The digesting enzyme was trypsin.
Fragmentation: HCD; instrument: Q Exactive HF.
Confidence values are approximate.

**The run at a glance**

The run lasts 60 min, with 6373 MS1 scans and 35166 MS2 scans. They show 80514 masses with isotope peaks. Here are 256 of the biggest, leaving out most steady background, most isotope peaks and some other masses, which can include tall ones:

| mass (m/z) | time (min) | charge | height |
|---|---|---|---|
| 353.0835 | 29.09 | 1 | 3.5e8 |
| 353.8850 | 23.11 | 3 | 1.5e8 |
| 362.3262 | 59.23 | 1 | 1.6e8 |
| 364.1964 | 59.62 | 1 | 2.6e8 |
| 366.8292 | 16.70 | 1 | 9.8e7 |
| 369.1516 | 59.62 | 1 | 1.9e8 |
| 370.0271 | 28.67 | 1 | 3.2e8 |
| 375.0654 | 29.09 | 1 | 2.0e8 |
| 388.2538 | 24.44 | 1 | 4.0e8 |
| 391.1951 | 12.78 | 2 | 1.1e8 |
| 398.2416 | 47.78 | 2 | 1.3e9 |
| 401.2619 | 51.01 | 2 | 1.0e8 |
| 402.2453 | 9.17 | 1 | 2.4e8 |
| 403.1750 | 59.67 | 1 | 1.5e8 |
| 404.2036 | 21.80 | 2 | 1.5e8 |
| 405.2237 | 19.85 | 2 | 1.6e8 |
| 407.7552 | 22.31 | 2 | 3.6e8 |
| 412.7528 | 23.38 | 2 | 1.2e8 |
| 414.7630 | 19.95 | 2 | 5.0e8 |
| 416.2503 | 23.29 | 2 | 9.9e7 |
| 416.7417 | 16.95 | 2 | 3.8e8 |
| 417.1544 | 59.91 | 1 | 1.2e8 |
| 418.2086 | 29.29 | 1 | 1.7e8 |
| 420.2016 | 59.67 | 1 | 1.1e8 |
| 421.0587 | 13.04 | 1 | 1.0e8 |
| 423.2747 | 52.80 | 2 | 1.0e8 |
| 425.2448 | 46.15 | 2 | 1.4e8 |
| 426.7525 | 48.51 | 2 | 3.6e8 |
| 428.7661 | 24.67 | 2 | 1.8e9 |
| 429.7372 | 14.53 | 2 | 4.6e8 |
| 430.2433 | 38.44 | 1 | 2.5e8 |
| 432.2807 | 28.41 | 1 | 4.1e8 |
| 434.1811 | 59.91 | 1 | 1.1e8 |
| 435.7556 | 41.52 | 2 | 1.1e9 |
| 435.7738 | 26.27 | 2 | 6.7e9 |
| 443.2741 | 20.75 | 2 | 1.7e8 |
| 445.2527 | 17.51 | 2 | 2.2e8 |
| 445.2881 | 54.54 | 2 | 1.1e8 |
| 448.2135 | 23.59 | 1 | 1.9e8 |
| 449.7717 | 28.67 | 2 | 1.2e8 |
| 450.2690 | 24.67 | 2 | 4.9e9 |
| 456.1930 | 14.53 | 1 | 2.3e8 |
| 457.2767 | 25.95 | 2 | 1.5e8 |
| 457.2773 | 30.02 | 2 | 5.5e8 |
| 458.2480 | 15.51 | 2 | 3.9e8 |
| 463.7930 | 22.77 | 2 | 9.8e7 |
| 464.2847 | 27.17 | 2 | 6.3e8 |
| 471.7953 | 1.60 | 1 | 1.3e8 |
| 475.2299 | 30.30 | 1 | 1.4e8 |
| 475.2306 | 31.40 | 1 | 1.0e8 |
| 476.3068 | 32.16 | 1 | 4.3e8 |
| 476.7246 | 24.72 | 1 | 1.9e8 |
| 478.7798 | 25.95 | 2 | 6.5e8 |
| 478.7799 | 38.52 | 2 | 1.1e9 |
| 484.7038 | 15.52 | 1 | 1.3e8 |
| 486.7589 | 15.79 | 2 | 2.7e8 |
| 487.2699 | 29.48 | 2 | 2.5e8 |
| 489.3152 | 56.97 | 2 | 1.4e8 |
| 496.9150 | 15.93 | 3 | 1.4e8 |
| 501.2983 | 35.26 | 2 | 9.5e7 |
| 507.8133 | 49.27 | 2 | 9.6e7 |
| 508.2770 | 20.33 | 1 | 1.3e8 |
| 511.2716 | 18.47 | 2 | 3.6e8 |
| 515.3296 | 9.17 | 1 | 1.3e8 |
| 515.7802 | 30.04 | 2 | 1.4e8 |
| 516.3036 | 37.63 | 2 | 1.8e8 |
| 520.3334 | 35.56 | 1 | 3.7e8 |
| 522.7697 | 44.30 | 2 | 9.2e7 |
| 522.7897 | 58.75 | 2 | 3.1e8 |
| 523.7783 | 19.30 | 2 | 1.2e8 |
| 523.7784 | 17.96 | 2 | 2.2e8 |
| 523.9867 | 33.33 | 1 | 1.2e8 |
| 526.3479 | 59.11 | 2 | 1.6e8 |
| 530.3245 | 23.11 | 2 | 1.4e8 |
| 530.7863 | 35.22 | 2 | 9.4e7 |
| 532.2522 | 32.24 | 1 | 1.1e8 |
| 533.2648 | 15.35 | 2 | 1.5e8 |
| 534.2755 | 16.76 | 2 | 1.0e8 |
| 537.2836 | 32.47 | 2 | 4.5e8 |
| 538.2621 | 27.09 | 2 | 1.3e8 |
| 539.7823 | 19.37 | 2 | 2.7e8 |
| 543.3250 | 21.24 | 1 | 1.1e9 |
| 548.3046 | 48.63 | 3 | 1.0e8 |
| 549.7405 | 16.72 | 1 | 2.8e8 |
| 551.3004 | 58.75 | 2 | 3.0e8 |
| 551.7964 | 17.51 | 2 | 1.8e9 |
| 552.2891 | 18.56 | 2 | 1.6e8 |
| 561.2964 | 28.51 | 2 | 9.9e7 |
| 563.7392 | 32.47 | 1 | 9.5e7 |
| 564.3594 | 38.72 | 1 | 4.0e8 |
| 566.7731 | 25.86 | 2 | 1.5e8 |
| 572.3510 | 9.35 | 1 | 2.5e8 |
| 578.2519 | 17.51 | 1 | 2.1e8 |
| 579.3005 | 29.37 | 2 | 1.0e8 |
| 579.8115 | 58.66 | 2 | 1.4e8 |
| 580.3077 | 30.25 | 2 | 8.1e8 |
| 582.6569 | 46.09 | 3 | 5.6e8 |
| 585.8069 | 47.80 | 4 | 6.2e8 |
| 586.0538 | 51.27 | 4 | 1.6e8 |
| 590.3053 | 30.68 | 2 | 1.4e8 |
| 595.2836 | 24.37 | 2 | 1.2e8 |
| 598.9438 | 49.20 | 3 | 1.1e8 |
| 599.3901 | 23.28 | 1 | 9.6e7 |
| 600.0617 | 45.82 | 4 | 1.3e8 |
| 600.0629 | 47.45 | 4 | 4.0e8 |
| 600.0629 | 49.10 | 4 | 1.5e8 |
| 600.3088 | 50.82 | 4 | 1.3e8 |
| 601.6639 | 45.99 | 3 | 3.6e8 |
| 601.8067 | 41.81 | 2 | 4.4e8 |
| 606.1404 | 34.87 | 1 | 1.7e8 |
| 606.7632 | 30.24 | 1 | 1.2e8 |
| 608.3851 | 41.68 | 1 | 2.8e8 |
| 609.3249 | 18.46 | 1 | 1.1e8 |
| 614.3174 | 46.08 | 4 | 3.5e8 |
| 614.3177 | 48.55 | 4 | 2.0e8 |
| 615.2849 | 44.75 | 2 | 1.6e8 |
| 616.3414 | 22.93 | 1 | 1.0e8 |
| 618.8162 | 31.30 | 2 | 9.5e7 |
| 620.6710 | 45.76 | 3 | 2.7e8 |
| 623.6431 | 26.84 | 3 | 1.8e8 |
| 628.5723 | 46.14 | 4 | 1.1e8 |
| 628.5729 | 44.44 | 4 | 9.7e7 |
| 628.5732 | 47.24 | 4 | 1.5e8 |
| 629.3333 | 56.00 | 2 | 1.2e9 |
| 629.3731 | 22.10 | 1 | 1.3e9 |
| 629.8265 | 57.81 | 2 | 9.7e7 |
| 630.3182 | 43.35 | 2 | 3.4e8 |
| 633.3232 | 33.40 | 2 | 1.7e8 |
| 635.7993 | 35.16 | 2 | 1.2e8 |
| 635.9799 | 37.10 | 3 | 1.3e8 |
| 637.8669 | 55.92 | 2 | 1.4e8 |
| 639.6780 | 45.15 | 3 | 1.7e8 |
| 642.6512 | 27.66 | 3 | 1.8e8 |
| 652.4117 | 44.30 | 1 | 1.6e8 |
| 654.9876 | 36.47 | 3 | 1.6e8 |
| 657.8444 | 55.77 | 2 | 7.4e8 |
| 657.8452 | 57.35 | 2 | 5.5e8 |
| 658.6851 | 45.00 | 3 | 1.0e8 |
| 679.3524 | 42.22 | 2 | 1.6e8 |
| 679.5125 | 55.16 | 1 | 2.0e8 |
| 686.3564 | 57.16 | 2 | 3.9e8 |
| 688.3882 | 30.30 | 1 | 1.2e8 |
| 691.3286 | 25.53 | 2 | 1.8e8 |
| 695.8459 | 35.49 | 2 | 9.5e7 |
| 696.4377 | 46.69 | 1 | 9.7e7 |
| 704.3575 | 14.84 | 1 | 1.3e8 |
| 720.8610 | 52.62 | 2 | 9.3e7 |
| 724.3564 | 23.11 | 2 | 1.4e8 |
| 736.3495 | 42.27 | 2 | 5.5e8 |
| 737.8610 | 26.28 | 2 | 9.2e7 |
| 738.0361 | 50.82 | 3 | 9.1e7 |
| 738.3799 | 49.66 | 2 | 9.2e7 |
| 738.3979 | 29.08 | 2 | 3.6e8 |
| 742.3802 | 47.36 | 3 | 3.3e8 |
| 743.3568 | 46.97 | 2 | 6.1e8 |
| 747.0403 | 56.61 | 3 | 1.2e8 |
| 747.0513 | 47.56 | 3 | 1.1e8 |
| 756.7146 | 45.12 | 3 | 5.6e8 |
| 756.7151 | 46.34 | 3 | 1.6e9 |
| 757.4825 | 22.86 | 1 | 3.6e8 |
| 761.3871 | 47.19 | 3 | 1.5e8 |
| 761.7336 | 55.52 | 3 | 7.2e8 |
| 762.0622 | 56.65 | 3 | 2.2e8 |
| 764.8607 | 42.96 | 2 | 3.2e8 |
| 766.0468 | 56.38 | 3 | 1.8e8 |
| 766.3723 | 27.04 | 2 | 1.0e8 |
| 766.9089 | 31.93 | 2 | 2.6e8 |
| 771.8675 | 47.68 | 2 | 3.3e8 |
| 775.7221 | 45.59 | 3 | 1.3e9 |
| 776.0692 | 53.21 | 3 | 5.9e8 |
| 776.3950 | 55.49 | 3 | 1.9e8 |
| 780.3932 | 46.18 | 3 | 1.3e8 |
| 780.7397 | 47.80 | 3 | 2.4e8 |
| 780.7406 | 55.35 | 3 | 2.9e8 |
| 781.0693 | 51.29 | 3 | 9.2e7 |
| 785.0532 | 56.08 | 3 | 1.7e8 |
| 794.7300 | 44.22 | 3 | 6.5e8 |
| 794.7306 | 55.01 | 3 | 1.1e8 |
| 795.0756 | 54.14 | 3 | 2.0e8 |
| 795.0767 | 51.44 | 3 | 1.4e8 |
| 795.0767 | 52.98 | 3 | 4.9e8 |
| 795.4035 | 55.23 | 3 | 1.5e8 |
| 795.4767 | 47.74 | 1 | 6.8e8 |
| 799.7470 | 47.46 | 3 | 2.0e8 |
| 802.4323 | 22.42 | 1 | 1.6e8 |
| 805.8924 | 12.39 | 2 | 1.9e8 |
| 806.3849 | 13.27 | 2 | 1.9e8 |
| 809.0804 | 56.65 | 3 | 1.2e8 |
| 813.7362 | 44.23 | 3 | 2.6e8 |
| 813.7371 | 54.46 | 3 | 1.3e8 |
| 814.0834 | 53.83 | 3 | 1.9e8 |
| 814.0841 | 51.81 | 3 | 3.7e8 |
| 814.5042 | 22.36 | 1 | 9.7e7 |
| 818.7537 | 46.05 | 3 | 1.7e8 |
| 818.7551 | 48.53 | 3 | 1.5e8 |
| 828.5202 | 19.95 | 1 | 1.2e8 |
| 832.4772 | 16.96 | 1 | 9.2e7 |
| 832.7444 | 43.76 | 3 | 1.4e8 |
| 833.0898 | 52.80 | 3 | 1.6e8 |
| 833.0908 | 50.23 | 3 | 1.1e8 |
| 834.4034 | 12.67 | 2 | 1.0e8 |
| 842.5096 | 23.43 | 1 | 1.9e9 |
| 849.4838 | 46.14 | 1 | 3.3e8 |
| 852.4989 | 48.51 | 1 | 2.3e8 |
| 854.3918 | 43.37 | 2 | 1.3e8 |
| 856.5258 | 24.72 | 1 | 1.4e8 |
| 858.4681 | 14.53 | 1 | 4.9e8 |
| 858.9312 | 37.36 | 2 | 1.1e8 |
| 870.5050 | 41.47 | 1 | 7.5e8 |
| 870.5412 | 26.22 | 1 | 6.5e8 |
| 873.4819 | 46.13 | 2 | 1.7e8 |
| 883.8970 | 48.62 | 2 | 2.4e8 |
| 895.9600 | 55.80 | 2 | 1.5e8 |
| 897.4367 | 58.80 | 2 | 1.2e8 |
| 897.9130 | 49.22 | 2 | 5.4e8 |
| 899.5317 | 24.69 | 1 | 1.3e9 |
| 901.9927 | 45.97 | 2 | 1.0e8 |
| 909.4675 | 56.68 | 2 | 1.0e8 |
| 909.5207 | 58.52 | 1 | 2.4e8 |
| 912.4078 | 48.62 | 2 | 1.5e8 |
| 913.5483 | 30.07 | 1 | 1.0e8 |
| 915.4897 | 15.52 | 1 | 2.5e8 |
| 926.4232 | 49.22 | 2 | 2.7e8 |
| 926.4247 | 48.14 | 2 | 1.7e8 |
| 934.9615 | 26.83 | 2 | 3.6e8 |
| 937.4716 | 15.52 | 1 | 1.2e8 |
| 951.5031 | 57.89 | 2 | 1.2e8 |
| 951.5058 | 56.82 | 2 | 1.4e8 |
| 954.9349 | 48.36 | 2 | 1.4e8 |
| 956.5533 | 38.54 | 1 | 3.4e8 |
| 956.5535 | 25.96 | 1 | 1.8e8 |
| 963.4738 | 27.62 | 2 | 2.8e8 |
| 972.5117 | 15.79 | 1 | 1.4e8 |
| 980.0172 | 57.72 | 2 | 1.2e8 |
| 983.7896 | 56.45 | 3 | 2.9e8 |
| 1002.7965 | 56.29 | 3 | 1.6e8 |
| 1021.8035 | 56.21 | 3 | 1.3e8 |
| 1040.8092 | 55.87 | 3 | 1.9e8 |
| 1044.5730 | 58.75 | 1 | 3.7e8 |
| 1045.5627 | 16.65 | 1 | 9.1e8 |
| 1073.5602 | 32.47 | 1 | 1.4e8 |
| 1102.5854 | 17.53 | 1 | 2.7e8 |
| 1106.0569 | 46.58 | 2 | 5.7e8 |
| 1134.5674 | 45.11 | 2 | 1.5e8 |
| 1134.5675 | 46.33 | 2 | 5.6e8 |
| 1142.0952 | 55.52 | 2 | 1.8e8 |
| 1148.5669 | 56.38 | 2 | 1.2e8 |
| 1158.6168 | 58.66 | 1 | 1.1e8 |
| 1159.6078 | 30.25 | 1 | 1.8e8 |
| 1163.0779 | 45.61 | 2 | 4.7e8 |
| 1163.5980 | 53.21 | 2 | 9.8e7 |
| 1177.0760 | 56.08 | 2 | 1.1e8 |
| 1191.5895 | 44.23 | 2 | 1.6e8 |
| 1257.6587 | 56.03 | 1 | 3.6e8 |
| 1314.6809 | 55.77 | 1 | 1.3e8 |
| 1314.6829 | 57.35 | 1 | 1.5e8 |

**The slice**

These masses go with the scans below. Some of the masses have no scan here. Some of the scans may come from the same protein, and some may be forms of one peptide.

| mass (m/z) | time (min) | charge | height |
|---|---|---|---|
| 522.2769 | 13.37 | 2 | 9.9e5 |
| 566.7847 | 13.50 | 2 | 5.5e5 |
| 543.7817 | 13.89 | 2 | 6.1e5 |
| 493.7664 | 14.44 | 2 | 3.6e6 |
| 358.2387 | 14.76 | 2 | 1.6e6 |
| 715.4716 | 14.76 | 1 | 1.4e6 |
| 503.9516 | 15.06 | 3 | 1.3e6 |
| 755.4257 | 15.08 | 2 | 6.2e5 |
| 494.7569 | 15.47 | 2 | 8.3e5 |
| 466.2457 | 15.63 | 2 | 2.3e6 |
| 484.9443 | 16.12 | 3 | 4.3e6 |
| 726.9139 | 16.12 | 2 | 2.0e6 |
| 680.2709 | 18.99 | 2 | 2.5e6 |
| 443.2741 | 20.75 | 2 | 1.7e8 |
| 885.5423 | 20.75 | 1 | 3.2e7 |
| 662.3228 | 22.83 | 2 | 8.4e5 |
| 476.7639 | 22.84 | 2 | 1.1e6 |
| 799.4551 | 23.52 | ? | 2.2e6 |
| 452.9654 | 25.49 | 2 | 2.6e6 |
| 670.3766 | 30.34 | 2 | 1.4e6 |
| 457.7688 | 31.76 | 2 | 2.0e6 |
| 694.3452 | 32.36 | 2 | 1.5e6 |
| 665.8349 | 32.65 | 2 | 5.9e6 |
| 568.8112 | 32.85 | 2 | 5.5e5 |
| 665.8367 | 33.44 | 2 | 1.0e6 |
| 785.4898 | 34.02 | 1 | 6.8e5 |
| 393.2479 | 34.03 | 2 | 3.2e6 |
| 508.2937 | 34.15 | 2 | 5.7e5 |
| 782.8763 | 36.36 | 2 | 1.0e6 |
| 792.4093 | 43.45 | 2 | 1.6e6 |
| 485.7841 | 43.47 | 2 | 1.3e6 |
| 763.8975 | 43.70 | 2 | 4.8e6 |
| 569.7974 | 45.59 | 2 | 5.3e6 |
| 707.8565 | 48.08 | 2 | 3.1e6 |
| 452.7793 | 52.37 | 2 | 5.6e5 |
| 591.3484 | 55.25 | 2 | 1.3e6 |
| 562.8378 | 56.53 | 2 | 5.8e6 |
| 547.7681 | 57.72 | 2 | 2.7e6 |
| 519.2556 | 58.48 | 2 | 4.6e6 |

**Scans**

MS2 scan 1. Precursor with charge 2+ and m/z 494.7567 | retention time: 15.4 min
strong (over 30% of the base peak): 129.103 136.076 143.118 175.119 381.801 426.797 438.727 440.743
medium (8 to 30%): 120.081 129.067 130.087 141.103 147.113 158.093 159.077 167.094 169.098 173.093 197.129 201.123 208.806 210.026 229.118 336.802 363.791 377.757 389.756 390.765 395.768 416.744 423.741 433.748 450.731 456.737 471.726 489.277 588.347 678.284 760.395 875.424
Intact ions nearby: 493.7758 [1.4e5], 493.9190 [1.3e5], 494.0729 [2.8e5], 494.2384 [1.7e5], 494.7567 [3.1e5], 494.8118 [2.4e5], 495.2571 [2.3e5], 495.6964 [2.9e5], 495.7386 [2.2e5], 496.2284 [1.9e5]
Best candidate: IDD(+57.02)VVNTR
Probability: 0.90
Close rivals: nothing close
Ion assignments: 158.09 -> y1-NH3 | 175.12 -> y1 | 201.12 -> a2 | 229.12 -> b2 | 489.28 -> y4 | 588.35 -> y5 | 760.40 -> y6 | 875.42 -> y7

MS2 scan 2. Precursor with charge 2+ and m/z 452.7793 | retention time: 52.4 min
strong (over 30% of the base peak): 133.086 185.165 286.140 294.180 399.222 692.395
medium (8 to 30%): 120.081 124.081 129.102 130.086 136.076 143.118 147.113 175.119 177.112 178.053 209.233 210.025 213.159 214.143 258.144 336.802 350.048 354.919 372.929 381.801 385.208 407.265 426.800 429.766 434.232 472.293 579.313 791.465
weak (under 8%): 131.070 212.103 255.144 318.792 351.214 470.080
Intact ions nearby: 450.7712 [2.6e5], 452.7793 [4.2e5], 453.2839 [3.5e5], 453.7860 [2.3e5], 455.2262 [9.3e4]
Best candidate: IVID(+57.02)LFK
Probability: 0.90
Close rivals: nothing close
Ion assignments: 120.08 -> imm(F) | 129.10 -> y1-H2O | 130.09 -> y1-NH3 | 147.11 -> y1 | 185.17 -> a2 | 213.16 -> b2 | 294.18 -> y2 | 385.21 -> internal-VID(+57.02) | 399.22 -> internal-ID(+57.02)L | 407.27 -> y3 | 579.31 -> y4 | 692.40 -> y5 | 791.47 -> y6

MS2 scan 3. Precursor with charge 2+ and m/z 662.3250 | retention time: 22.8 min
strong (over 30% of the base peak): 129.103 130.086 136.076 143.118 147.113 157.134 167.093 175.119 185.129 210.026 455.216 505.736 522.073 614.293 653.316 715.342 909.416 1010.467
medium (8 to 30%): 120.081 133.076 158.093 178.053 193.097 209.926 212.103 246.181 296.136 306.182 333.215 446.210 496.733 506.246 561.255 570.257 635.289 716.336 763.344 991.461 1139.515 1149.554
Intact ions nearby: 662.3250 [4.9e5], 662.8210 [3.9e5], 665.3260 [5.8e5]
Best candidate: ALETH(+57.02)TYFER
Probability: 0.90
Close rivals: nothing close
Ion assignments: 120.08 -> imm(F) | 136.08 -> imm(Y) | 157.13 -> a2 | 158.09 -> y1-NH3 | 175.12 -> y1 | 185.13 -> b2 | 296.14 -> internal-TH(+57.02) | 446.21 -> y6-H2O++ | 455.22 -> y6++ | 496.73 -> y7-H2O++ | 505.74 -> y7++ | 561.26 -> y8-H2O++ | 570.26 -> y8++ | 614.29 -> y4 | 653.32 -> precursor-H2O++ | 715.34 -> y5 | 909.42 -> y6 | 1010.47 -> y7 | 1139.52 -> y8

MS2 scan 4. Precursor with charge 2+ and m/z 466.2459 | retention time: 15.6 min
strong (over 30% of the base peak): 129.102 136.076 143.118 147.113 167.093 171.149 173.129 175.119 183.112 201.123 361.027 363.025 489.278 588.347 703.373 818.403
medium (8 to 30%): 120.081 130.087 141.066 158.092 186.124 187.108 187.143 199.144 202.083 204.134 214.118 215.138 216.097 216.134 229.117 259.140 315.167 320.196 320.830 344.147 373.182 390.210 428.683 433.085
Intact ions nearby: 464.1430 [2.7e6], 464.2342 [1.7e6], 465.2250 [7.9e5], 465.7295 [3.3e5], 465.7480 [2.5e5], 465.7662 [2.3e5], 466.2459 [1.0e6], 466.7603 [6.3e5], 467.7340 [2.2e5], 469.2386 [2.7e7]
Compared with scan 1, this peptide measures about 57.02 Da lighter. The peaks in common include that scan's b2, y1, y4 and y5. Shifted by that mass: scan 1's y6 to 703.37, y7 to 818.40.
Best candidate: IDDVVNTR
Probability: 0.99
Close rivals: nothing close
Ion assignments: 158.09 -> y1-NH3 | 175.12 -> y1 | 201.12 -> a2 | 229.12 -> b2 | 259.14 -> y2-NH3 | 315.17 -> internal-VNT | 344.15 -> b3 | 373.18 -> y3-NH3 | 390.21 -> y3 | 489.28 -> y4 | 588.35 -> y5 | 703.37 -> y6 | 818.40 -> y7

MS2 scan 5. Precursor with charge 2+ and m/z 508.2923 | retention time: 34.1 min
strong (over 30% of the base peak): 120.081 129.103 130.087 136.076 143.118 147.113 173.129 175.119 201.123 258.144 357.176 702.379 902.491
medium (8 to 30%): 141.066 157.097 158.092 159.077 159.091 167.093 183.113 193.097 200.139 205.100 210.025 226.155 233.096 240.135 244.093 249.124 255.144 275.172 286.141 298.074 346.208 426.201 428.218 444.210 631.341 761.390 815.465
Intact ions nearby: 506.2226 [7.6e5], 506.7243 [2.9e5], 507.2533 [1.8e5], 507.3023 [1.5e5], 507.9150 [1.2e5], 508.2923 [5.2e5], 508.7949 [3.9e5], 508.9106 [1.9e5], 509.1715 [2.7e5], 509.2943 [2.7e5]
Best candidate: ISLAD(+57.02)IAQK
Probability: 0.75
Close rivals: nothing close
Ion assignments: 129.10 -> y1-H2O | 130.09 -> y1-NH3 | 147.11 -> y1 | 173.13 -> a2 | 183.11 -> b2-H2O | 201.12 -> b2 | 258.14 -> y2-NH3 | 275.17 -> y2 | 346.21 -> y3 | 357.18 -> internal-LAD(+57.02) | 444.21 -> internal-SLAD(+57.02) | 631.34 -> y5 | 702.38 -> y6 | 815.47 -> y7 | 902.49 -> y8

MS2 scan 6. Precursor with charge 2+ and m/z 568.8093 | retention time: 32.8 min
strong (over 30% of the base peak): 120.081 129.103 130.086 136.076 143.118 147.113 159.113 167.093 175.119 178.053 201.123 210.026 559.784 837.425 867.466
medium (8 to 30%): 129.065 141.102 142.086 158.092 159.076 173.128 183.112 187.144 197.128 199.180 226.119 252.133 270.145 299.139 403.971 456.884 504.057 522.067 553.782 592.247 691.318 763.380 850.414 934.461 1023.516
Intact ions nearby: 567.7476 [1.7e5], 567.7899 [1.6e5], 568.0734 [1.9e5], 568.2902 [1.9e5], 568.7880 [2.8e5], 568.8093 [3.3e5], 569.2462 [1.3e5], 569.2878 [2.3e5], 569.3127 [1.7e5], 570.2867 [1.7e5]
Best candidate: ISVSFYH(+57.02)VK
Probability: 0.65
Close rivals: nothing close
Ion assignments: 120.08 -> imm(F) | 129.10 -> y1-H2O | 130.09 -> y1-NH3 | 136.08 -> imm(Y) | 147.11 -> y1 | 173.13 -> a2 | 183.11 -> b2-H2O | 201.12 -> b2 | 592.25 -> internal-SFYH(+57.02) | 837.43 -> y6 | 1023.52 -> y8

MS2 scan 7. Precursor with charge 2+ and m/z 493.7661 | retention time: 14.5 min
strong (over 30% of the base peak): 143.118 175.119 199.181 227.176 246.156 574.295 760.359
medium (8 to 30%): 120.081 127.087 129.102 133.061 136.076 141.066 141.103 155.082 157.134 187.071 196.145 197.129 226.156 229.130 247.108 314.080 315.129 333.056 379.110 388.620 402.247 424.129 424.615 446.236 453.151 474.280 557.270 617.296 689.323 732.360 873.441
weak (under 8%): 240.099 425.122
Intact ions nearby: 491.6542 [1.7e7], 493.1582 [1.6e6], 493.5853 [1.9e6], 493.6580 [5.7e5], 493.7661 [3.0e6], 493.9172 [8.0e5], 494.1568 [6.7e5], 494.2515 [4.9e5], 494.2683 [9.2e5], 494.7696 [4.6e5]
Best candidate: LLADQAEAR
Probability: 0.99
Close rivals: nothing close
Ion assignments: 175.12 -> y1 | 187.07 -> internal-AD | 199.18 -> a2 | 227.18 -> b2 | 229.13 -> y2-NH3 | 246.16 -> y2 | 315.13 -> internal-ADQ | 446.24 -> y4 | 557.27 -> y5-NH3 | 574.30 -> y5 | 689.32 -> y6 | 760.36 -> y7 | 873.44 -> y8

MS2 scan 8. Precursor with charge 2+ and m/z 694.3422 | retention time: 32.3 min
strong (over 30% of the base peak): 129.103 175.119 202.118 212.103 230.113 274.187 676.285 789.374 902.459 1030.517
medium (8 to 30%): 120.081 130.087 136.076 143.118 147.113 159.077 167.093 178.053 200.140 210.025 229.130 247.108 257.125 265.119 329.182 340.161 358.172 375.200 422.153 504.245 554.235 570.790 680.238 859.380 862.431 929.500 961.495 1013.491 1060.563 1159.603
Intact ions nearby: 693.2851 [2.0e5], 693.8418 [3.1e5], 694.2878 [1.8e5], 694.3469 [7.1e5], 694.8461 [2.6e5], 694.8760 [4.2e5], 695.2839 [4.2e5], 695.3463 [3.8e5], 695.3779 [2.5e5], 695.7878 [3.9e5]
Best candidate: GATQQILD(+57.02)EAER
Probability: 0.70
Close rivals: nothing close
Ion assignments: 175.12 -> y1 | 202.12 -> a3 | 212.10 -> b3-H2O | 229.13 -> internal-QQ-CO | 230.11 -> b3 | 257.13 -> internal-QQ | 340.16 -> b4-H2O | 358.17 -> b4 | 375.20 -> y3 | 504.25 -> y4 | 570.79 -> y9-H2O++ | 676.29 -> y5 | 789.37 -> y6 | 902.46 -> y7 | 1013.49 -> b9 | 1030.52 -> y8

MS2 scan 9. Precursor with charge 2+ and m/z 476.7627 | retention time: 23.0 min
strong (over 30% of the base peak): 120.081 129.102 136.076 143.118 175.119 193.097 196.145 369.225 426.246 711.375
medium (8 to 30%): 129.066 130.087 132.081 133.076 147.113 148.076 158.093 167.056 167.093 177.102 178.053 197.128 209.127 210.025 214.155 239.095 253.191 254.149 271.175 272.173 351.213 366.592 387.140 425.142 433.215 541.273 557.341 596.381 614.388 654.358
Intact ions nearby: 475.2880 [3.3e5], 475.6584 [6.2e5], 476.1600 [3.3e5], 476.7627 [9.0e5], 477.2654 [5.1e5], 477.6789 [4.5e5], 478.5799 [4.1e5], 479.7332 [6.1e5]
Best candidate: QIGID(+57.02)PPR
Probability: 0.75
Close rivals: nothing close
Ion assignments: 158.09 -> y1-NH3 | 175.12 -> y1 | 214.16 -> a2 | 271.18 -> a3 | 272.17 -> y2 | 351.21 -> y3-H2O | 369.23 -> y3 | 541.27 -> y4 | 654.36 -> y5 | 711.38 -> y6

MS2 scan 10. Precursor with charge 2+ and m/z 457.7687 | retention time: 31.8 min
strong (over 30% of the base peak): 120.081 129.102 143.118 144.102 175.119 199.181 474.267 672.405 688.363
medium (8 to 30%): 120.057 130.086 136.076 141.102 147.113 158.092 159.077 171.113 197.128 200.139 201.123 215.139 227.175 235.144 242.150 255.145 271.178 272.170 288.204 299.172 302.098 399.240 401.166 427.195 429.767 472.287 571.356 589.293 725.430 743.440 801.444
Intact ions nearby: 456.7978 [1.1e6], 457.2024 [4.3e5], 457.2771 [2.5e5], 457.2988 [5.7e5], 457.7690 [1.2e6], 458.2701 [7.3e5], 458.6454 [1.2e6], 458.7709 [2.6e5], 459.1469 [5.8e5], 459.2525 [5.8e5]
Best candidate: LIVDE(+57.02)LR
Probability: 0.70
Close rivals: nothing close
Ion assignments: 158.09 -> y1-NH3 | 175.12 -> y1 | 199.18 -> a2 | 227.18 -> b2 | 271.18 -> y2-NH3 | 288.20 -> y2 | 401.17 -> internal-VDE(+57.02) | 474.27 -> y3 | 589.29 -> y4 | 688.36 -> y5 | 801.44 -> y6

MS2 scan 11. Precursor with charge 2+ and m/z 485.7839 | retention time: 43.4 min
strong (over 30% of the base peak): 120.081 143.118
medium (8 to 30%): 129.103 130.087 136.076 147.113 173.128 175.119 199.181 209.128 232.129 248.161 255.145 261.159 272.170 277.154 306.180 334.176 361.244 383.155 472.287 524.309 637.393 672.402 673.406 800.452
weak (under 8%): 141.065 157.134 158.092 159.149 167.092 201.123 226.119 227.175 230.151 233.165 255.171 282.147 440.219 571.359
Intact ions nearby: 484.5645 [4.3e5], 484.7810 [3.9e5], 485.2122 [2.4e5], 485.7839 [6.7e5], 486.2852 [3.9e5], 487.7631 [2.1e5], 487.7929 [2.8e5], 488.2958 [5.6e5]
Best candidate: (+57.02)-IYLYLTK
Probability: 0.85
Close rivals: nothing close
Ion assignments: 129.10 -> y1-H2O | 130.09 -> y1-NH3 | 136.08 -> imm(Y) | 143.12 -> a1 | 147.11 -> y1 | 230.15 -> y2-H2O | 248.16 -> y2 | 277.15 -> internal-YL | 306.18 -> a2 | 334.18 -> b2 | 361.24 -> y3 | 440.22 -> internal-YLY | 524.31 -> y4 | 637.39 -> y5 | 800.45 -> y6

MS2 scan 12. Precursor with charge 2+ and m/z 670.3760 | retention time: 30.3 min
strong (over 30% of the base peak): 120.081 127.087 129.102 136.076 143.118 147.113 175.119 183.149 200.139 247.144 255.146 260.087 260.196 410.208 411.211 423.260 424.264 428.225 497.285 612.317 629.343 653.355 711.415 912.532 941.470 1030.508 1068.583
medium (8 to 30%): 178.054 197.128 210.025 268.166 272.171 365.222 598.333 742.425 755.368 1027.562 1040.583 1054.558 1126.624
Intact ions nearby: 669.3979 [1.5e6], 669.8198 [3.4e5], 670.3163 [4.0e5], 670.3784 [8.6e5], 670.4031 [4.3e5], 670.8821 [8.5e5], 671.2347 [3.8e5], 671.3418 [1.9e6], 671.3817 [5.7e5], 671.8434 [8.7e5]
Best candidate: (+57.02)-RVDAVIPPYPR
Probability: 0.90
Close rivals: nothing close
Ion assignments: 136.08 -> imm(Y) | 175.12 -> y1 | 255.15 -> y2-NH3 | 272.17 -> y2 | 428.23 -> b3 | 598.33 -> b5 | 612.32 -> y5-NH3 | 629.34 -> y5 | 711.42 -> b6 | 742.43 -> y6 | 912.53 -> y8 | 1027.56 -> y9 | 1040.58 -> a9 | 1068.58 -> b9 | 1126.62 -> y10

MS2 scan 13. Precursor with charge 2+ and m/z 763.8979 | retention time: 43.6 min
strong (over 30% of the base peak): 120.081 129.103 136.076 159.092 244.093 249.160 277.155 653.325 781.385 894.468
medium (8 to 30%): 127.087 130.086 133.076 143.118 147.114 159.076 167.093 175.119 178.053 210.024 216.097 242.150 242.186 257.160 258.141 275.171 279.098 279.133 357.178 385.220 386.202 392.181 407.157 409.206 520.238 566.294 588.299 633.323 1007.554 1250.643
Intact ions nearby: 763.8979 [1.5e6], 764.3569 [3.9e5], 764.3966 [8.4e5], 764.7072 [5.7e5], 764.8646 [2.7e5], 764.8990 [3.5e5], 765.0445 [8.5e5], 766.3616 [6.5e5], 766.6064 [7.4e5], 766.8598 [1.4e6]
Best candidate: LYDQLLQSYQQK
Probability: 0.99
Close rivals: nothing close
Ion assignments: 129.10 -> y1-H2O | 130.09 -> y1-NH3 | 136.08 -> imm(Y) | 147.11 -> y1 | 216.10 -> internal-QS | 242.15 -> internal-QL | 244.09 -> internal-DQ | 249.16 -> a2 | 257.16 -> y2-H2O | 258.14 -> y2-NH3 | 275.17 -> y2 | 277.16 -> b2 | 279.10 -> internal-YD | 357.18 -> internal-DQL | 385.22 -> y3-H2O | 386.20 -> y3-NH3 | 392.18 -> b3 | 407.16 -> internal-YDQ | 520.24 -> b4 | 566.29 -> y4 | 633.32 -> b5 | 653.33 -> y5 | 781.39 -> y6 | 894.47 -> y7 | 1007.55 -> y8 | 1250.64 -> y10

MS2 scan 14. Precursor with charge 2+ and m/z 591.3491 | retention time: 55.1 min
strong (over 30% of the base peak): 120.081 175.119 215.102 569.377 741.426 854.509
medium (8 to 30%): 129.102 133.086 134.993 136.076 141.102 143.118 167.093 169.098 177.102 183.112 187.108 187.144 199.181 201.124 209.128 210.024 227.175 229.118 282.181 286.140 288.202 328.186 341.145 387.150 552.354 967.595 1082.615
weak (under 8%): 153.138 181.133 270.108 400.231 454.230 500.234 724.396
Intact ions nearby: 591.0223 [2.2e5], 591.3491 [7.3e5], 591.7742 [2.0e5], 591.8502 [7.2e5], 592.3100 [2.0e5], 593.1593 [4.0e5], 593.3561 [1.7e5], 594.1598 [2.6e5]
Best candidate: VDILD(+57.02)PALLR
Probability: 0.90
Close rivals: nothing close
Ion assignments: 141.10 -> internal-PA-CO | 169.10 -> internal-PA | 175.12 -> y1 | 187.11 -> a2 | 199.18 -> internal-IL-CO | 201.12 -> internal-DI-CO | 215.10 -> b2 | 227.18 -> internal-IL | 229.12 -> internal-DI | 270.11 -> internal-D(+57.02)P | 282.18 -> internal-PAL | 286.14 -> internal-LD(+57.02) | 288.20 -> y2 | 328.19 -> b3 | 341.15 -> internal-D(+57.02)PA | 454.23 -> internal-LD(+57.02)PA | 552.35 -> y5-NH3 | 569.38 -> y5 | 724.40 -> y6-NH3 | 741.43 -> y6 | 854.51 -> y7 | 967.60 -> y8 | 1082.62 -> y9

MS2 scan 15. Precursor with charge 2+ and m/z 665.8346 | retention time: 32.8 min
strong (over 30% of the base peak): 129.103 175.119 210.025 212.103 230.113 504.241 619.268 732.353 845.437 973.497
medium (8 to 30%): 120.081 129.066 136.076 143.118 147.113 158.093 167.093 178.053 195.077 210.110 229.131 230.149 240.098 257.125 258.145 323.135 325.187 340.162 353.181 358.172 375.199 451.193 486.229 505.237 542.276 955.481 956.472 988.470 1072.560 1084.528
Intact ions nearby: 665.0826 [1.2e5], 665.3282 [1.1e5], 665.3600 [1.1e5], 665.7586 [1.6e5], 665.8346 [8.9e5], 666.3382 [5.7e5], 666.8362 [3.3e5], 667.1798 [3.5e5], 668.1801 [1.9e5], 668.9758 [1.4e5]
Best candidate: GATQQILDEAER
Probability: 0.99
Close rivals: nothing close
Ion assignments: 129.07 -> b2 | 158.09 -> y1-NH3 | 175.12 -> y1 | 212.10 -> b3-H2O | 229.13 -> internal-QQ-CO | 230.11 -> b3 | 257.13 -> internal-QQ | 340.16 -> b4-H2O | 358.17 -> b4 | 375.20 -> y3 | 486.23 -> b5 | 504.24 -> y4 | 542.28 -> y9-H2O++ | 619.27 -> y5 | 732.35 -> y6 | 845.44 -> y7 | 955.48 -> y8-H2O | 956.47 -> b9 | 973.50 -> y8 | 1084.53 -> y9-NH3

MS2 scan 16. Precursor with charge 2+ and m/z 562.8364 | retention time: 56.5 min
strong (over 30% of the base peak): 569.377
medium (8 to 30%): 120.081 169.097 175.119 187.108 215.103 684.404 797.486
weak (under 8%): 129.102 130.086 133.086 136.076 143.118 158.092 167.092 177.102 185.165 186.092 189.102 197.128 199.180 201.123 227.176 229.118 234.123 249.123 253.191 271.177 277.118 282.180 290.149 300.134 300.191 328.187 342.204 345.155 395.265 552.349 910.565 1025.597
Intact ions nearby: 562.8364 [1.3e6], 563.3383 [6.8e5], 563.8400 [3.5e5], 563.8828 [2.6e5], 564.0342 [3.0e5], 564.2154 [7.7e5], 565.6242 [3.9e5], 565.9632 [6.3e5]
Relative to scan 14, the neutral mass is about 57.03 Da lighter. The peaks in common include that scan's b2, b3, y1 and y5. Shifted by that mass: that scan's y6 to 684.40, y7 to 797.49, y8 to 910.57, y9 to 1025.60.
Best candidate: VDILDPALLR
Probability: 0.99
Close rivals: nothing close
Ion assignments: 158.09 -> y1-NH3 | 169.10 -> internal-PA | 175.12 -> y1 | 187.11 -> a2 | 199.18 -> internal-IL-CO | 201.12 -> internal-DI-CO | 215.10 -> b2 | 227.18 -> internal-IL | 229.12 -> internal-DI | 271.18 -> y2-NH3 | 282.18 -> internal-PAL | 300.19 -> a3 | 328.19 -> b3 | 342.20 -> internal-DIL | 395.27 -> internal-PALL | 552.35 -> y5-NH3 | 569.38 -> y5 | 684.40 -> y6 | 797.49 -> y7 | 910.57 -> y8 | 1025.60 -> y9

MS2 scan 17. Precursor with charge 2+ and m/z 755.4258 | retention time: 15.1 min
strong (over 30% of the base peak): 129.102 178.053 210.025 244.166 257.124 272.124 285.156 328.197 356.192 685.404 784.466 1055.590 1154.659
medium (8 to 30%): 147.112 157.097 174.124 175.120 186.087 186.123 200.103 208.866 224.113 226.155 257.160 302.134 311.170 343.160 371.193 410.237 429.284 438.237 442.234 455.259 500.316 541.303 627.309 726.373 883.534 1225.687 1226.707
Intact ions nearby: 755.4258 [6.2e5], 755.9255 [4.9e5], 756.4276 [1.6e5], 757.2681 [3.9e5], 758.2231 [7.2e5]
Best candidate: VGQAVD(+57.02)VVGQAGKPK
Probability: 0.90
Close rivals: nothing close
Ion assignments: 129.10 -> a2 | 147.11 -> y1 | 157.10 -> b2 | 186.09 -> internal-GQ | 186.12 -> internal-GK | 200.10 -> internal-QA | 226.16 -> y2-H2O | 244.17 -> y2 | 257.12 -> internal-GQA | 257.16 -> a3 | 272.12 -> internal-VD(+57.02) | 285.16 -> b3 | 328.20 -> a4 | 343.16 -> internal-AVD(+57.02) | 356.19 -> b4 | 371.19 -> internal-VD(+57.02)V | 429.28 -> y4 | 438.24 -> b5-NH3 | 455.26 -> b5 | 500.32 -> y5 | 627.31 -> b6 | 685.40 -> y7 | 726.37 -> b7 | 784.47 -> y8 | 883.53 -> y9 | 1055.59 -> y10 | 1154.66 -> y11 | 1225.69 -> y12

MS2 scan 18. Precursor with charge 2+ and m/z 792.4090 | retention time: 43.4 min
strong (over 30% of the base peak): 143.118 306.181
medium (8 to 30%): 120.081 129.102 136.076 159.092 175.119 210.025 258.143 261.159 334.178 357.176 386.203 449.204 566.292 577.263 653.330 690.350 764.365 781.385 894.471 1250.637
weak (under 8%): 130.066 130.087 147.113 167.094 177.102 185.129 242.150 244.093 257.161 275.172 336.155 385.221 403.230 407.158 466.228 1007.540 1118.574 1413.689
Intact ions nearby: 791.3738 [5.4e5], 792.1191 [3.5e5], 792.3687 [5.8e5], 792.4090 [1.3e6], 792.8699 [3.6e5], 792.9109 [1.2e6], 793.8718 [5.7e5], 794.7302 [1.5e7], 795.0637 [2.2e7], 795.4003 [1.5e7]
Compared with scan 13, this peptide measures about 57.02 Da heavier. Recurring here: scan 13's y1, y2, y4, y5, y6, y7 and y10. Moved by the same mass: that scan's b2 to 334.18, b3 to 449.20, b4 to 577.26, b5 to 690.35.
Best candidate: (+57.02)-LYDQLLQSYQQK
Probability: 0.90
Close rivals: nothing close
Ion assignments: 129.10 -> y1-H2O | 130.09 -> y1-NH3 | 136.08 -> imm(Y) | 143.12 -> a1 | 147.11 -> y1 | 242.15 -> internal-QL | 244.09 -> internal-DQ | 257.16 -> y2-H2O | 258.14 -> y2-NH3 | 275.17 -> y2 | 306.18 -> a2 | 334.18 -> b2 | 357.18 -> internal-DQL | 385.22 -> y3-H2O | 386.20 -> y3-NH3 | 403.23 -> y3 | 407.16 -> internal-YDQ | 449.20 -> b3 | 566.29 -> y4 | 577.26 -> b4 | 653.33 -> y5 | 690.35 -> b5 | 764.37 -> y6-NH3 | 781.39 -> y6 | 894.47 -> y7 | 1118.57 -> y9-NH3 | 1250.64 -> y10 | 1413.69 -> y11

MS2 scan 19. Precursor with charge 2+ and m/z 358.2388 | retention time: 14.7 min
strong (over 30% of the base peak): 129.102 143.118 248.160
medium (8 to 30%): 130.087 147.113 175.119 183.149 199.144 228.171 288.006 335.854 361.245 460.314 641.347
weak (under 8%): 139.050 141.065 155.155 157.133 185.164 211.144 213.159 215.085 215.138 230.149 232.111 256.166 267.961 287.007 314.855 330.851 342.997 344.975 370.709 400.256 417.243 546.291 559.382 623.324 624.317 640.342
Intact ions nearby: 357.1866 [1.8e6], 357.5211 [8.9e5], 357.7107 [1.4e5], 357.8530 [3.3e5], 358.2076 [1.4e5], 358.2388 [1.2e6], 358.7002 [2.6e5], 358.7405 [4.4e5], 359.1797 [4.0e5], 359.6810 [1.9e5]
Best candidate: GVVVLTK
Probability: 0.98
Close rivals: nothing close
Ion assignments: 129.10 -> a2 | 130.09 -> y1-NH3 | 147.11 -> y1 | 185.16 -> internal-VL-CO | 199.14 -> internal-VV | 213.16 -> internal-VL | 215.14 -> internal-LT | 228.17 -> a3 | 230.15 -> y2-H2O | 248.16 -> y2 | 256.17 -> b3 | 361.25 -> y3 | 460.31 -> y4 | 559.38 -> y5

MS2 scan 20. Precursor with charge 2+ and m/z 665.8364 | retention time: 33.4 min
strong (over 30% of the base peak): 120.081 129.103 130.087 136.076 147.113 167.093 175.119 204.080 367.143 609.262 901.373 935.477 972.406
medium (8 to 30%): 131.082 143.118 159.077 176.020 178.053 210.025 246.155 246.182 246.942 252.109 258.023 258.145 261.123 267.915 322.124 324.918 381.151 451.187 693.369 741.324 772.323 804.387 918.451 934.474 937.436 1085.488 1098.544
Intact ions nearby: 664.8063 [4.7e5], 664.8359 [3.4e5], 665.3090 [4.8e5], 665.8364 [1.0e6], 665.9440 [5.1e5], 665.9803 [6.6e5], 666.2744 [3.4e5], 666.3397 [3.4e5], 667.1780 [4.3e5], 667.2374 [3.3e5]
Best candidate: H(+57.02)GEIDYEAIVK
Probability: 0.55
Close rivals: (+57.02)-HGEIDYEAIVK (confidence 0.15)
Ion assignments, assuming the first: 129.10 -> y1-H2O | 130.09 -> y1-NH3 | 136.08 -> imm(Y) | 147.11 -> y1 | 167.09 -> a1 | 246.18 -> y2 | 252.11 -> b2 | 381.15 -> b3 | 451.19 -> b7++ | 609.26 -> b5 | 772.32 -> b6 | 901.37 -> b7 | 972.41 -> b8 | 1085.49 -> b9

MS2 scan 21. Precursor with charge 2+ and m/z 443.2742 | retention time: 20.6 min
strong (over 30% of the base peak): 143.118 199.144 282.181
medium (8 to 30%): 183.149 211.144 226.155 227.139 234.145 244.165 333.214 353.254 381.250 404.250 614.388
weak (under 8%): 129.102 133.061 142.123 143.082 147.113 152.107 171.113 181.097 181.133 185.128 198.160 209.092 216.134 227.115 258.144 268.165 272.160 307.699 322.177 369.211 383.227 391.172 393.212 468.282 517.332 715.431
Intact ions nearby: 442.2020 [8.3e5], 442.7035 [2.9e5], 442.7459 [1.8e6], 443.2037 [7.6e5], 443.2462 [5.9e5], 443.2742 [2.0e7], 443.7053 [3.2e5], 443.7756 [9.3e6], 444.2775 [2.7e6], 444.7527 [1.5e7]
Best candidate: (+57.02)-LTPVLSAK
Probability: 0.85
Close rivals: nothing close
Ion assignments: 129.10 -> y1-H2O | 143.12 -> a1 | 147.11 -> y1 | 171.11 -> b1 | 244.17 -> a2 | 272.16 -> b2 | 307.70 -> y6++ | 369.21 -> b3 | 468.28 -> b4 | 517.33 -> y5 | 614.39 -> y6 | 715.43 -> y7

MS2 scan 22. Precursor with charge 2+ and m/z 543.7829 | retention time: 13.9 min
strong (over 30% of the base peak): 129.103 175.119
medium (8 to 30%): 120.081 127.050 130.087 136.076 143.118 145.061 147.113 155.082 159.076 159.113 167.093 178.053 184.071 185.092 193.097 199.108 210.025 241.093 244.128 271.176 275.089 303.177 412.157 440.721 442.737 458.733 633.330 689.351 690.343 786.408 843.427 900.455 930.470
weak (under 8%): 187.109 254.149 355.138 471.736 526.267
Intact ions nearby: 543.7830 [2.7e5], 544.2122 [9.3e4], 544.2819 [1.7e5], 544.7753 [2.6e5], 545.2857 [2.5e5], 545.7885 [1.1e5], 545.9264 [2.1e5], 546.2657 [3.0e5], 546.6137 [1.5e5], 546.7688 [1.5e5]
Best candidate: VSGGPSLE(+57.02)QR
Probability: 0.70
Close rivals: nothing close
Ion assignments: 159.11 -> a2 | 175.12 -> y1 | 187.11 -> b2 | 244.13 -> b3 | 303.18 -> y2 | 689.35 -> y5 | 786.41 -> y6 | 843.43 -> y7 | 900.46 -> y8

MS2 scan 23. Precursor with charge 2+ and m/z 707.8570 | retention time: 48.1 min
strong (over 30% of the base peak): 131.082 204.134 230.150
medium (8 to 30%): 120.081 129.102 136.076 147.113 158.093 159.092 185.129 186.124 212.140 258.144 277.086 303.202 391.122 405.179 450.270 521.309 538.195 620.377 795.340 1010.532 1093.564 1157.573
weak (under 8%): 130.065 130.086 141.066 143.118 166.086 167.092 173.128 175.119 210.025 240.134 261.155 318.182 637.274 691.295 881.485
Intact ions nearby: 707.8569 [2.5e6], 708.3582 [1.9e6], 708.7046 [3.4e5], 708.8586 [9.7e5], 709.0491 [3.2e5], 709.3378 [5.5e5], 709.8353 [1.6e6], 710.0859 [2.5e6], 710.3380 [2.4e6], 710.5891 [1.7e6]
Best candidate: (+57.02)-TVM(+15.99)ENFVAFVGK
Probability: 0.70
Close rivals: nothing close
Ion assignments: 120.08 -> imm(F) | 129.10 -> y1-H2O | 130.09 -> y1-NH3 | 131.08 -> a1 | 147.11 -> y1 | 186.12 -> y2-H2O | 204.13 -> y2 | 230.15 -> a2 | 240.13 -> b2-H2O | 258.14 -> b2 | 277.09 -> internal-M(+15.99)E | 303.20 -> y3 | 318.18 -> internal-FVA | 405.18 -> b3 | 450.27 -> y4 | 521.31 -> y5 | 538.20 -> internal-M(+15.99)ENF | 620.38 -> y6 | 795.34 -> b6 | 881.49 -> y8 | 1010.53 -> y9 | 1093.56 -> y10-CH4SO | 1157.57 -> y10

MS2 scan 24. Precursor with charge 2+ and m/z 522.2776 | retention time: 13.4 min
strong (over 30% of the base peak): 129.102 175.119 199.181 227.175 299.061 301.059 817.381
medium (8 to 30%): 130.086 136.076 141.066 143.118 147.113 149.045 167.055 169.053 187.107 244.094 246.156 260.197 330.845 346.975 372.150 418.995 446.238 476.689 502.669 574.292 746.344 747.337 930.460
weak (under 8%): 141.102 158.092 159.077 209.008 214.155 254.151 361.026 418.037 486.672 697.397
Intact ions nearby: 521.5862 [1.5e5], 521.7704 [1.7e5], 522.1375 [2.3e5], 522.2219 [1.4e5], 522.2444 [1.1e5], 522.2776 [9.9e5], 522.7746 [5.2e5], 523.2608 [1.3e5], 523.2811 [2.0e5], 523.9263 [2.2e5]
Against scan 7, the neutral mass is about 57.02 Da heavier. Recurring here: scan 7's b2, y1, y2, y4 and y5. Moved by the same mass: that scan's y6 to 746.34, y7 to 817.38, y8 to 930.46.
Best candidate: LLAD(+57.02)QAEAR
Probability: 0.90
Close rivals: nothing close
Ion assignments: 158.09 -> y1-NH3 | 175.12 -> y1 | 199.18 -> a2 | 227.18 -> b2 | 244.09 -> internal-AD(+57.02) | 246.16 -> y2 | 372.15 -> internal-AD(+57.02)Q | 446.24 -> y4 | 574.29 -> y5 | 746.34 -> y6 | 817.38 -> y7 | 930.46 -> y8

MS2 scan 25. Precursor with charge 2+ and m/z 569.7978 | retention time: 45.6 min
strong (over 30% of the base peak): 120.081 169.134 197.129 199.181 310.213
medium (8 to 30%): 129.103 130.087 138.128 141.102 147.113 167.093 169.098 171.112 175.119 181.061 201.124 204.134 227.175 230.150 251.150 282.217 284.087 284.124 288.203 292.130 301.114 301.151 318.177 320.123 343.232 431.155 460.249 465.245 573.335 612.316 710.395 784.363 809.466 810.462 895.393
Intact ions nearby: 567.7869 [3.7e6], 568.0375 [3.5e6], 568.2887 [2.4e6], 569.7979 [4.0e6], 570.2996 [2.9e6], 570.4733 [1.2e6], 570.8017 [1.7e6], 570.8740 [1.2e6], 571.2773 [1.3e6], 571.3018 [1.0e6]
Best candidate: LLQD(+57.02)FFNGK
Probability: 0.90
Close rivals: nothing close
Ion assignments: 120.08 -> imm(F) | 129.10 -> y1-H2O | 130.09 -> y1-NH3 | 147.11 -> y1 | 199.18 -> a2 | 204.13 -> y2 | 227.18 -> b2 | 301.15 -> y3-NH3 | 318.18 -> y3 | 465.25 -> y4 | 612.32 -> y5 | 784.36 -> y6 | 895.39 -> y7-NH3

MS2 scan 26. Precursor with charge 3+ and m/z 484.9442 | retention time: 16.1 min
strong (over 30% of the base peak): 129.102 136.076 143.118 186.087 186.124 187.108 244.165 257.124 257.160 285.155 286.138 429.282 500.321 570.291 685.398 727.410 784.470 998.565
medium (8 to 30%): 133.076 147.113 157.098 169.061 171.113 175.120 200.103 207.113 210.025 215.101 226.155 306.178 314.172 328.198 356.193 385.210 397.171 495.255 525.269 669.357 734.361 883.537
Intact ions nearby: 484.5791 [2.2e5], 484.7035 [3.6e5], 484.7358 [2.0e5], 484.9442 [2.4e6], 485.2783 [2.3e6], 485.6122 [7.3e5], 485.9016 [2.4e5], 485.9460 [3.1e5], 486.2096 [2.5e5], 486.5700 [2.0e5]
Against scan 17, the neutral mass is about 57.03 Da lighter. Shared peaks include scan 17's b4, y1, y2, y4, y5, y7, y8 and y9. Shifted by that mass: that scan's b6 to 570.29, b7 to 669.36, y10 to 998.57.
Best candidate: VGQAVDVVGQAGKPK
Probability: 0.99
Close rivals: nothing close
Ion assignments: 129.10 -> a2 | 143.12 -> internal-AV-CO | 147.11 -> y1 | 157.10 -> b2 | 171.11 -> internal-AV | 186.09 -> internal-GQ | 186.12 -> internal-GK | 187.11 -> internal-VD-CO | 200.10 -> internal-QA | 215.10 -> internal-VD | 226.16 -> y2-H2O | 244.17 -> y2 | 257.12 -> internal-GQA | 257.16 -> a3 | 285.16 -> b3 | 286.14 -> internal-AVD | 306.18 -> y6-NH3++ | 314.17 -> internal-VDV | 328.20 -> a4 | 356.19 -> b4 | 385.21 -> internal-AVDV | 429.28 -> y4 | 500.32 -> y5 | 570.29 -> b6 | 669.36 -> b7 | 685.40 -> y7 | 784.47 -> y8 | 883.54 -> y9 | 998.57 -> y10

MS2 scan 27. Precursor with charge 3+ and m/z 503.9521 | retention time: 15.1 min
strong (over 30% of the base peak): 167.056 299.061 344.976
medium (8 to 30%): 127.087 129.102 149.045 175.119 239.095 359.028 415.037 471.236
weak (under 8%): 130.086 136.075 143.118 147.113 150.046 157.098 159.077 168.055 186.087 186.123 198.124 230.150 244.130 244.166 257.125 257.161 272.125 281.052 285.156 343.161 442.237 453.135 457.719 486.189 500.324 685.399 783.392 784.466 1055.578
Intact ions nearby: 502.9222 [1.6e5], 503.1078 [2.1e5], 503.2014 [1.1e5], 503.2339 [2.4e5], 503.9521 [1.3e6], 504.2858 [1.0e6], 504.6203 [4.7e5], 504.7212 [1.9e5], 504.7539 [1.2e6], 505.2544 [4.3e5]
Best candidate: VGQAVD(+57.02)VVGQAGKPK
Probability: 0.40
Close rivals: nothing close
Ion assignments: 129.10 -> a2 | 130.09 -> y1-NH3 | 147.11 -> y1 | 157.10 -> b2 | 244.17 -> y2 | 257.16 -> a3 | 285.16 -> b3 | 500.32 -> y5 | 685.40 -> y7 | 784.47 -> y8 | 1055.58 -> y10

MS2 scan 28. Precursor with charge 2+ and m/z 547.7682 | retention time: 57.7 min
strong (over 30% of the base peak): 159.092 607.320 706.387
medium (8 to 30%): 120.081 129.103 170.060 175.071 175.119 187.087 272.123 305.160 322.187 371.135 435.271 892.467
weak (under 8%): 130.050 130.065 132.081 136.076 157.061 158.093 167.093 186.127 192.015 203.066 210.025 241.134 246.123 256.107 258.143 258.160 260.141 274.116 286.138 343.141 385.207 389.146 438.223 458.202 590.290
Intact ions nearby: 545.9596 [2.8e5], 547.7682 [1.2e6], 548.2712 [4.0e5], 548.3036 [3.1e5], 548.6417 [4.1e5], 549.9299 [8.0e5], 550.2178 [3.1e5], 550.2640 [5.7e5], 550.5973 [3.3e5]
Best candidate: DSWVD(+57.02)IFR
Probability: 0.90
Close rivals: nothing close
Ion assignments: 120.08 -> imm(F) | 158.09 -> y1-NH3 | 159.09 -> imm(W) | 175.07 -> a2 | 175.12 -> y1 | 203.07 -> b2 | 246.12 -> internal-SW-CO | 256.11 -> internal-SW-H2O | 258.14 -> internal-D(+57.02)I-CO | 272.12 -> internal-VD(+57.02) | 274.12 -> internal-SW | 286.14 -> internal-D(+57.02)I | 305.16 -> y2-NH3 | 322.19 -> y2 | 371.14 -> b3-H2O | 385.21 -> internal-VD(+57.02)I | 389.15 -> b3 | 435.27 -> y3 | 438.22 -> y6-NH3++ | 458.20 -> internal-WVD(+57.02) | 590.29 -> y4-NH3 | 607.32 -> y4 | 706.39 -> y5 | 892.47 -> y6

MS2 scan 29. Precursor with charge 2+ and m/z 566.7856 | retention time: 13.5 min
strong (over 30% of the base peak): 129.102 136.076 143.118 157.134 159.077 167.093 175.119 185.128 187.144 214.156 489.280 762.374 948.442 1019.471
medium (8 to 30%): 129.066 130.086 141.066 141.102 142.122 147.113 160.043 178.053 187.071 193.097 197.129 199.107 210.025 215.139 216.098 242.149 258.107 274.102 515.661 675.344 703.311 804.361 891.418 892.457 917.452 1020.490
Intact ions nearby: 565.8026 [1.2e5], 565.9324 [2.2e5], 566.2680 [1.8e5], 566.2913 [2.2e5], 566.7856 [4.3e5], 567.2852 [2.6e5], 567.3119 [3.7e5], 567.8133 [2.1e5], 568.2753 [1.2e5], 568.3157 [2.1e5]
Best candidate: LAGESE(+57.02)SNLR
Probability: 0.90
Close rivals: nothing close
Ion assignments: 129.07 -> internal-AG | 157.13 -> a2 | 159.08 -> internal-GE-CO | 175.12 -> y1 | 185.13 -> b2 | 187.07 -> internal-GE | 214.16 -> a3 | 242.15 -> b3 | 258.11 -> internal-AGE | 274.10 -> internal-SE(+57.02) | 489.28 -> y4 | 675.34 -> y5 | 762.37 -> y6 | 891.42 -> y7 | 948.44 -> y8 | 1019.47 -> y9

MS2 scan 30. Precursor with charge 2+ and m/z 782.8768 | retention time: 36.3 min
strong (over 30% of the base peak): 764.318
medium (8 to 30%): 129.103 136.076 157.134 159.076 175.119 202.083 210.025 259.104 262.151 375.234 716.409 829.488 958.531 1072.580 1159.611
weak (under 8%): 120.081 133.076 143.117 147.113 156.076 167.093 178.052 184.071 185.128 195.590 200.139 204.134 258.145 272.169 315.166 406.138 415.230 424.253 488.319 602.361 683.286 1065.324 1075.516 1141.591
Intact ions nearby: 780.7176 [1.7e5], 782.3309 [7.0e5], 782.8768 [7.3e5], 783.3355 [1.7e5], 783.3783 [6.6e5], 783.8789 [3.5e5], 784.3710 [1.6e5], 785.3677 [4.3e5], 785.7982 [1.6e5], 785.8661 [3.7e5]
Best candidate: (+57.02)-SGGM(+15.99)SNELNNIISR
Probability: 0.70
Close rivals: nothing close
Ion assignments: 175.12 -> y1 | 184.07 -> b2-H2O | 202.08 -> b2 | 259.10 -> b3 | 262.15 -> y2 | 375.23 -> y3 | 406.14 -> b4 | 488.32 -> y4 | 602.36 -> y5 | 716.41 -> y6 | 829.49 -> y7 | 958.53 -> y8 | 1072.58 -> y9 | 1141.59 -> y10-H2O | 1159.61 -> y10

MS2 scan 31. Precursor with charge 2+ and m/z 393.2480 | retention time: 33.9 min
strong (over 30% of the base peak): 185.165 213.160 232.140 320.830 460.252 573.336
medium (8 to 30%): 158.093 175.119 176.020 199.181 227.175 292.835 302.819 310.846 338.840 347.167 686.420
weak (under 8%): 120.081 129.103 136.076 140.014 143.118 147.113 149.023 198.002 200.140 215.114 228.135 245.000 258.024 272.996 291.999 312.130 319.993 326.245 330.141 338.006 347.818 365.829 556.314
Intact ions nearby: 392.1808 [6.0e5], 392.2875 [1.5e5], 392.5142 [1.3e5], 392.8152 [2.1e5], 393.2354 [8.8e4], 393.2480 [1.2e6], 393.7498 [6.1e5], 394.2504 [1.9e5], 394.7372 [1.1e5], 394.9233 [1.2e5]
Best candidate: VILLDGR
Probability: 0.98
Close rivals: nothing close
Ion assignments: 158.09 -> y1-NH3 | 175.12 -> y1 | 185.17 -> a2 | 199.18 -> internal-IL-CO | 213.16 -> b2 | 215.11 -> y2-NH3 | 227.18 -> internal-IL | 232.14 -> y2 | 326.25 -> b3 | 330.14 -> y3-NH3 | 347.17 -> y3 | 460.25 -> y4 | 556.31 -> y5-NH3 | 573.34 -> y5 | 686.42 -> y6

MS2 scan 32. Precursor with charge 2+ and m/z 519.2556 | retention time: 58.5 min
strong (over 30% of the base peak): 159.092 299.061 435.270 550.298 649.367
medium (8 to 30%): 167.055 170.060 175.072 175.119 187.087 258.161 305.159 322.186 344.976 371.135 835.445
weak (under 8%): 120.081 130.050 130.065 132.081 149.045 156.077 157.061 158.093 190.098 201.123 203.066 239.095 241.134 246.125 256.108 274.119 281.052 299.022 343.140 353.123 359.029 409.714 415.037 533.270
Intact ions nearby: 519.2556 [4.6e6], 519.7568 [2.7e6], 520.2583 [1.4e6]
Against scan 28, this peptide measures about 57.03 Da lighter. Recurring here: scan 28's b2, y1, y2 and y3. Moved by the same mass: that scan's y4 to 550.30, y5 to 649.37, y6 to 835.45.
Best candidate: DSWVDIFR
Probability: 0.99
Close rivals: nothing close
Ion assignments: 120.08 -> imm(F) | 158.09 -> y1-NH3 | 159.09 -> imm(W) | 175.07 -> a2 | 175.12 -> y1 | 203.07 -> b2 | 246.13 -> internal-SW-CO | 256.11 -> internal-SW-H2O | 274.12 -> internal-SW | 305.16 -> y2-NH3 | 322.19 -> y2 | 371.14 -> b3-H2O | 409.71 -> y6-NH3++ | 435.27 -> y3 | 533.27 -> y4-NH3 | 550.30 -> y4 | 649.37 -> y5 | 835.45 -> y6

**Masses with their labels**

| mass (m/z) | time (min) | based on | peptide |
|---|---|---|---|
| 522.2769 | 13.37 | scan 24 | LLAD(+57.02)QAEAR |
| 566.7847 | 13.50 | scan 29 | LAGESE(+57.02)SNLR |
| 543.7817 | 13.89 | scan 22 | VSGGPSLE(+57.02)QR (uncertain) |
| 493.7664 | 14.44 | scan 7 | LLADQAEAR |
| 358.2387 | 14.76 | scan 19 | GVVVLTK |
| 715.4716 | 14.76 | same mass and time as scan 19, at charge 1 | GVVVLTK |
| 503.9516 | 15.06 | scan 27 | VGQAVD(+57.02)VVGQAGKPK (only a guess) |
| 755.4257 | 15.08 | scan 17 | VGQAVD(+57.02)VVGQAGKPK |
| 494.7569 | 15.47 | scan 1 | IDD(+57.02)VVNTR |
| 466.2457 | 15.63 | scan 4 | IDDVVNTR |
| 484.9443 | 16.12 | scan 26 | VGQAVDVVGQAGKPK |
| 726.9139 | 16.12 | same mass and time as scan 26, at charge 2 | VGQAVDVVGQAGKPK |
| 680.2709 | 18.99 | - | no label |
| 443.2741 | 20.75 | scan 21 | (+57.02)-LTPVLSAK |
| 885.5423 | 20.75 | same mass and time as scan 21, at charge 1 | (+57.02)-LTPVLSAK |
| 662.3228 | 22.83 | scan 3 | ALETH(+57.02)TYFER |
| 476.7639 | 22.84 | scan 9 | QIGID(+57.02)PPR (uncertain) |
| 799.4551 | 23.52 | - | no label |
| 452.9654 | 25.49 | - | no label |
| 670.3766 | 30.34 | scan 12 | (+57.02)-RVDAVIPPYPR |
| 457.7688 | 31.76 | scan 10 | LIVDE(+57.02)LR (uncertain) |
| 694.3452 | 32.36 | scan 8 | GATQQILD(+57.02)EAER (uncertain) |
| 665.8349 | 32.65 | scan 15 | GATQQILDEAER |
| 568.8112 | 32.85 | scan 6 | ISVSFYH(+57.02)VK (uncertain) |
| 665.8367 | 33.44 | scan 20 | H(+57.02)GEIDYEAIVK (uncertain) |
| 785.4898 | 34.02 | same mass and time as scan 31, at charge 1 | VILLDGR |
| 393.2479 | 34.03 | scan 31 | VILLDGR |
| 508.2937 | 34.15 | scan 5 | ISLAD(+57.02)IAQK (uncertain) |
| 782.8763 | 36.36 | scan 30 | (+57.02)-SGGM(+15.99)SNELNNIISR (uncertain) |
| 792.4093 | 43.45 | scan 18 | (+57.02)-LYDQLLQSYQQK |
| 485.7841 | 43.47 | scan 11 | (+57.02)-IYLYLTK |
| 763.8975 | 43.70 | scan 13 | LYDQLLQSYQQK |
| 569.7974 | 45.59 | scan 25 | LLQD(+57.02)FFNGK |
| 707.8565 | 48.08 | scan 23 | (+57.02)-TVM(+15.99)ENFVAFVGK (uncertain) |
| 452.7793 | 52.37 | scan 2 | IVID(+57.02)LFK |
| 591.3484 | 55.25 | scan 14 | VDILD(+57.02)PALLR |
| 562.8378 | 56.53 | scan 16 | VDILDPALLR |
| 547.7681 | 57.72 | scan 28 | DSWVD(+57.02)IFR |
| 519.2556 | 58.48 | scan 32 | DSWVDIFR |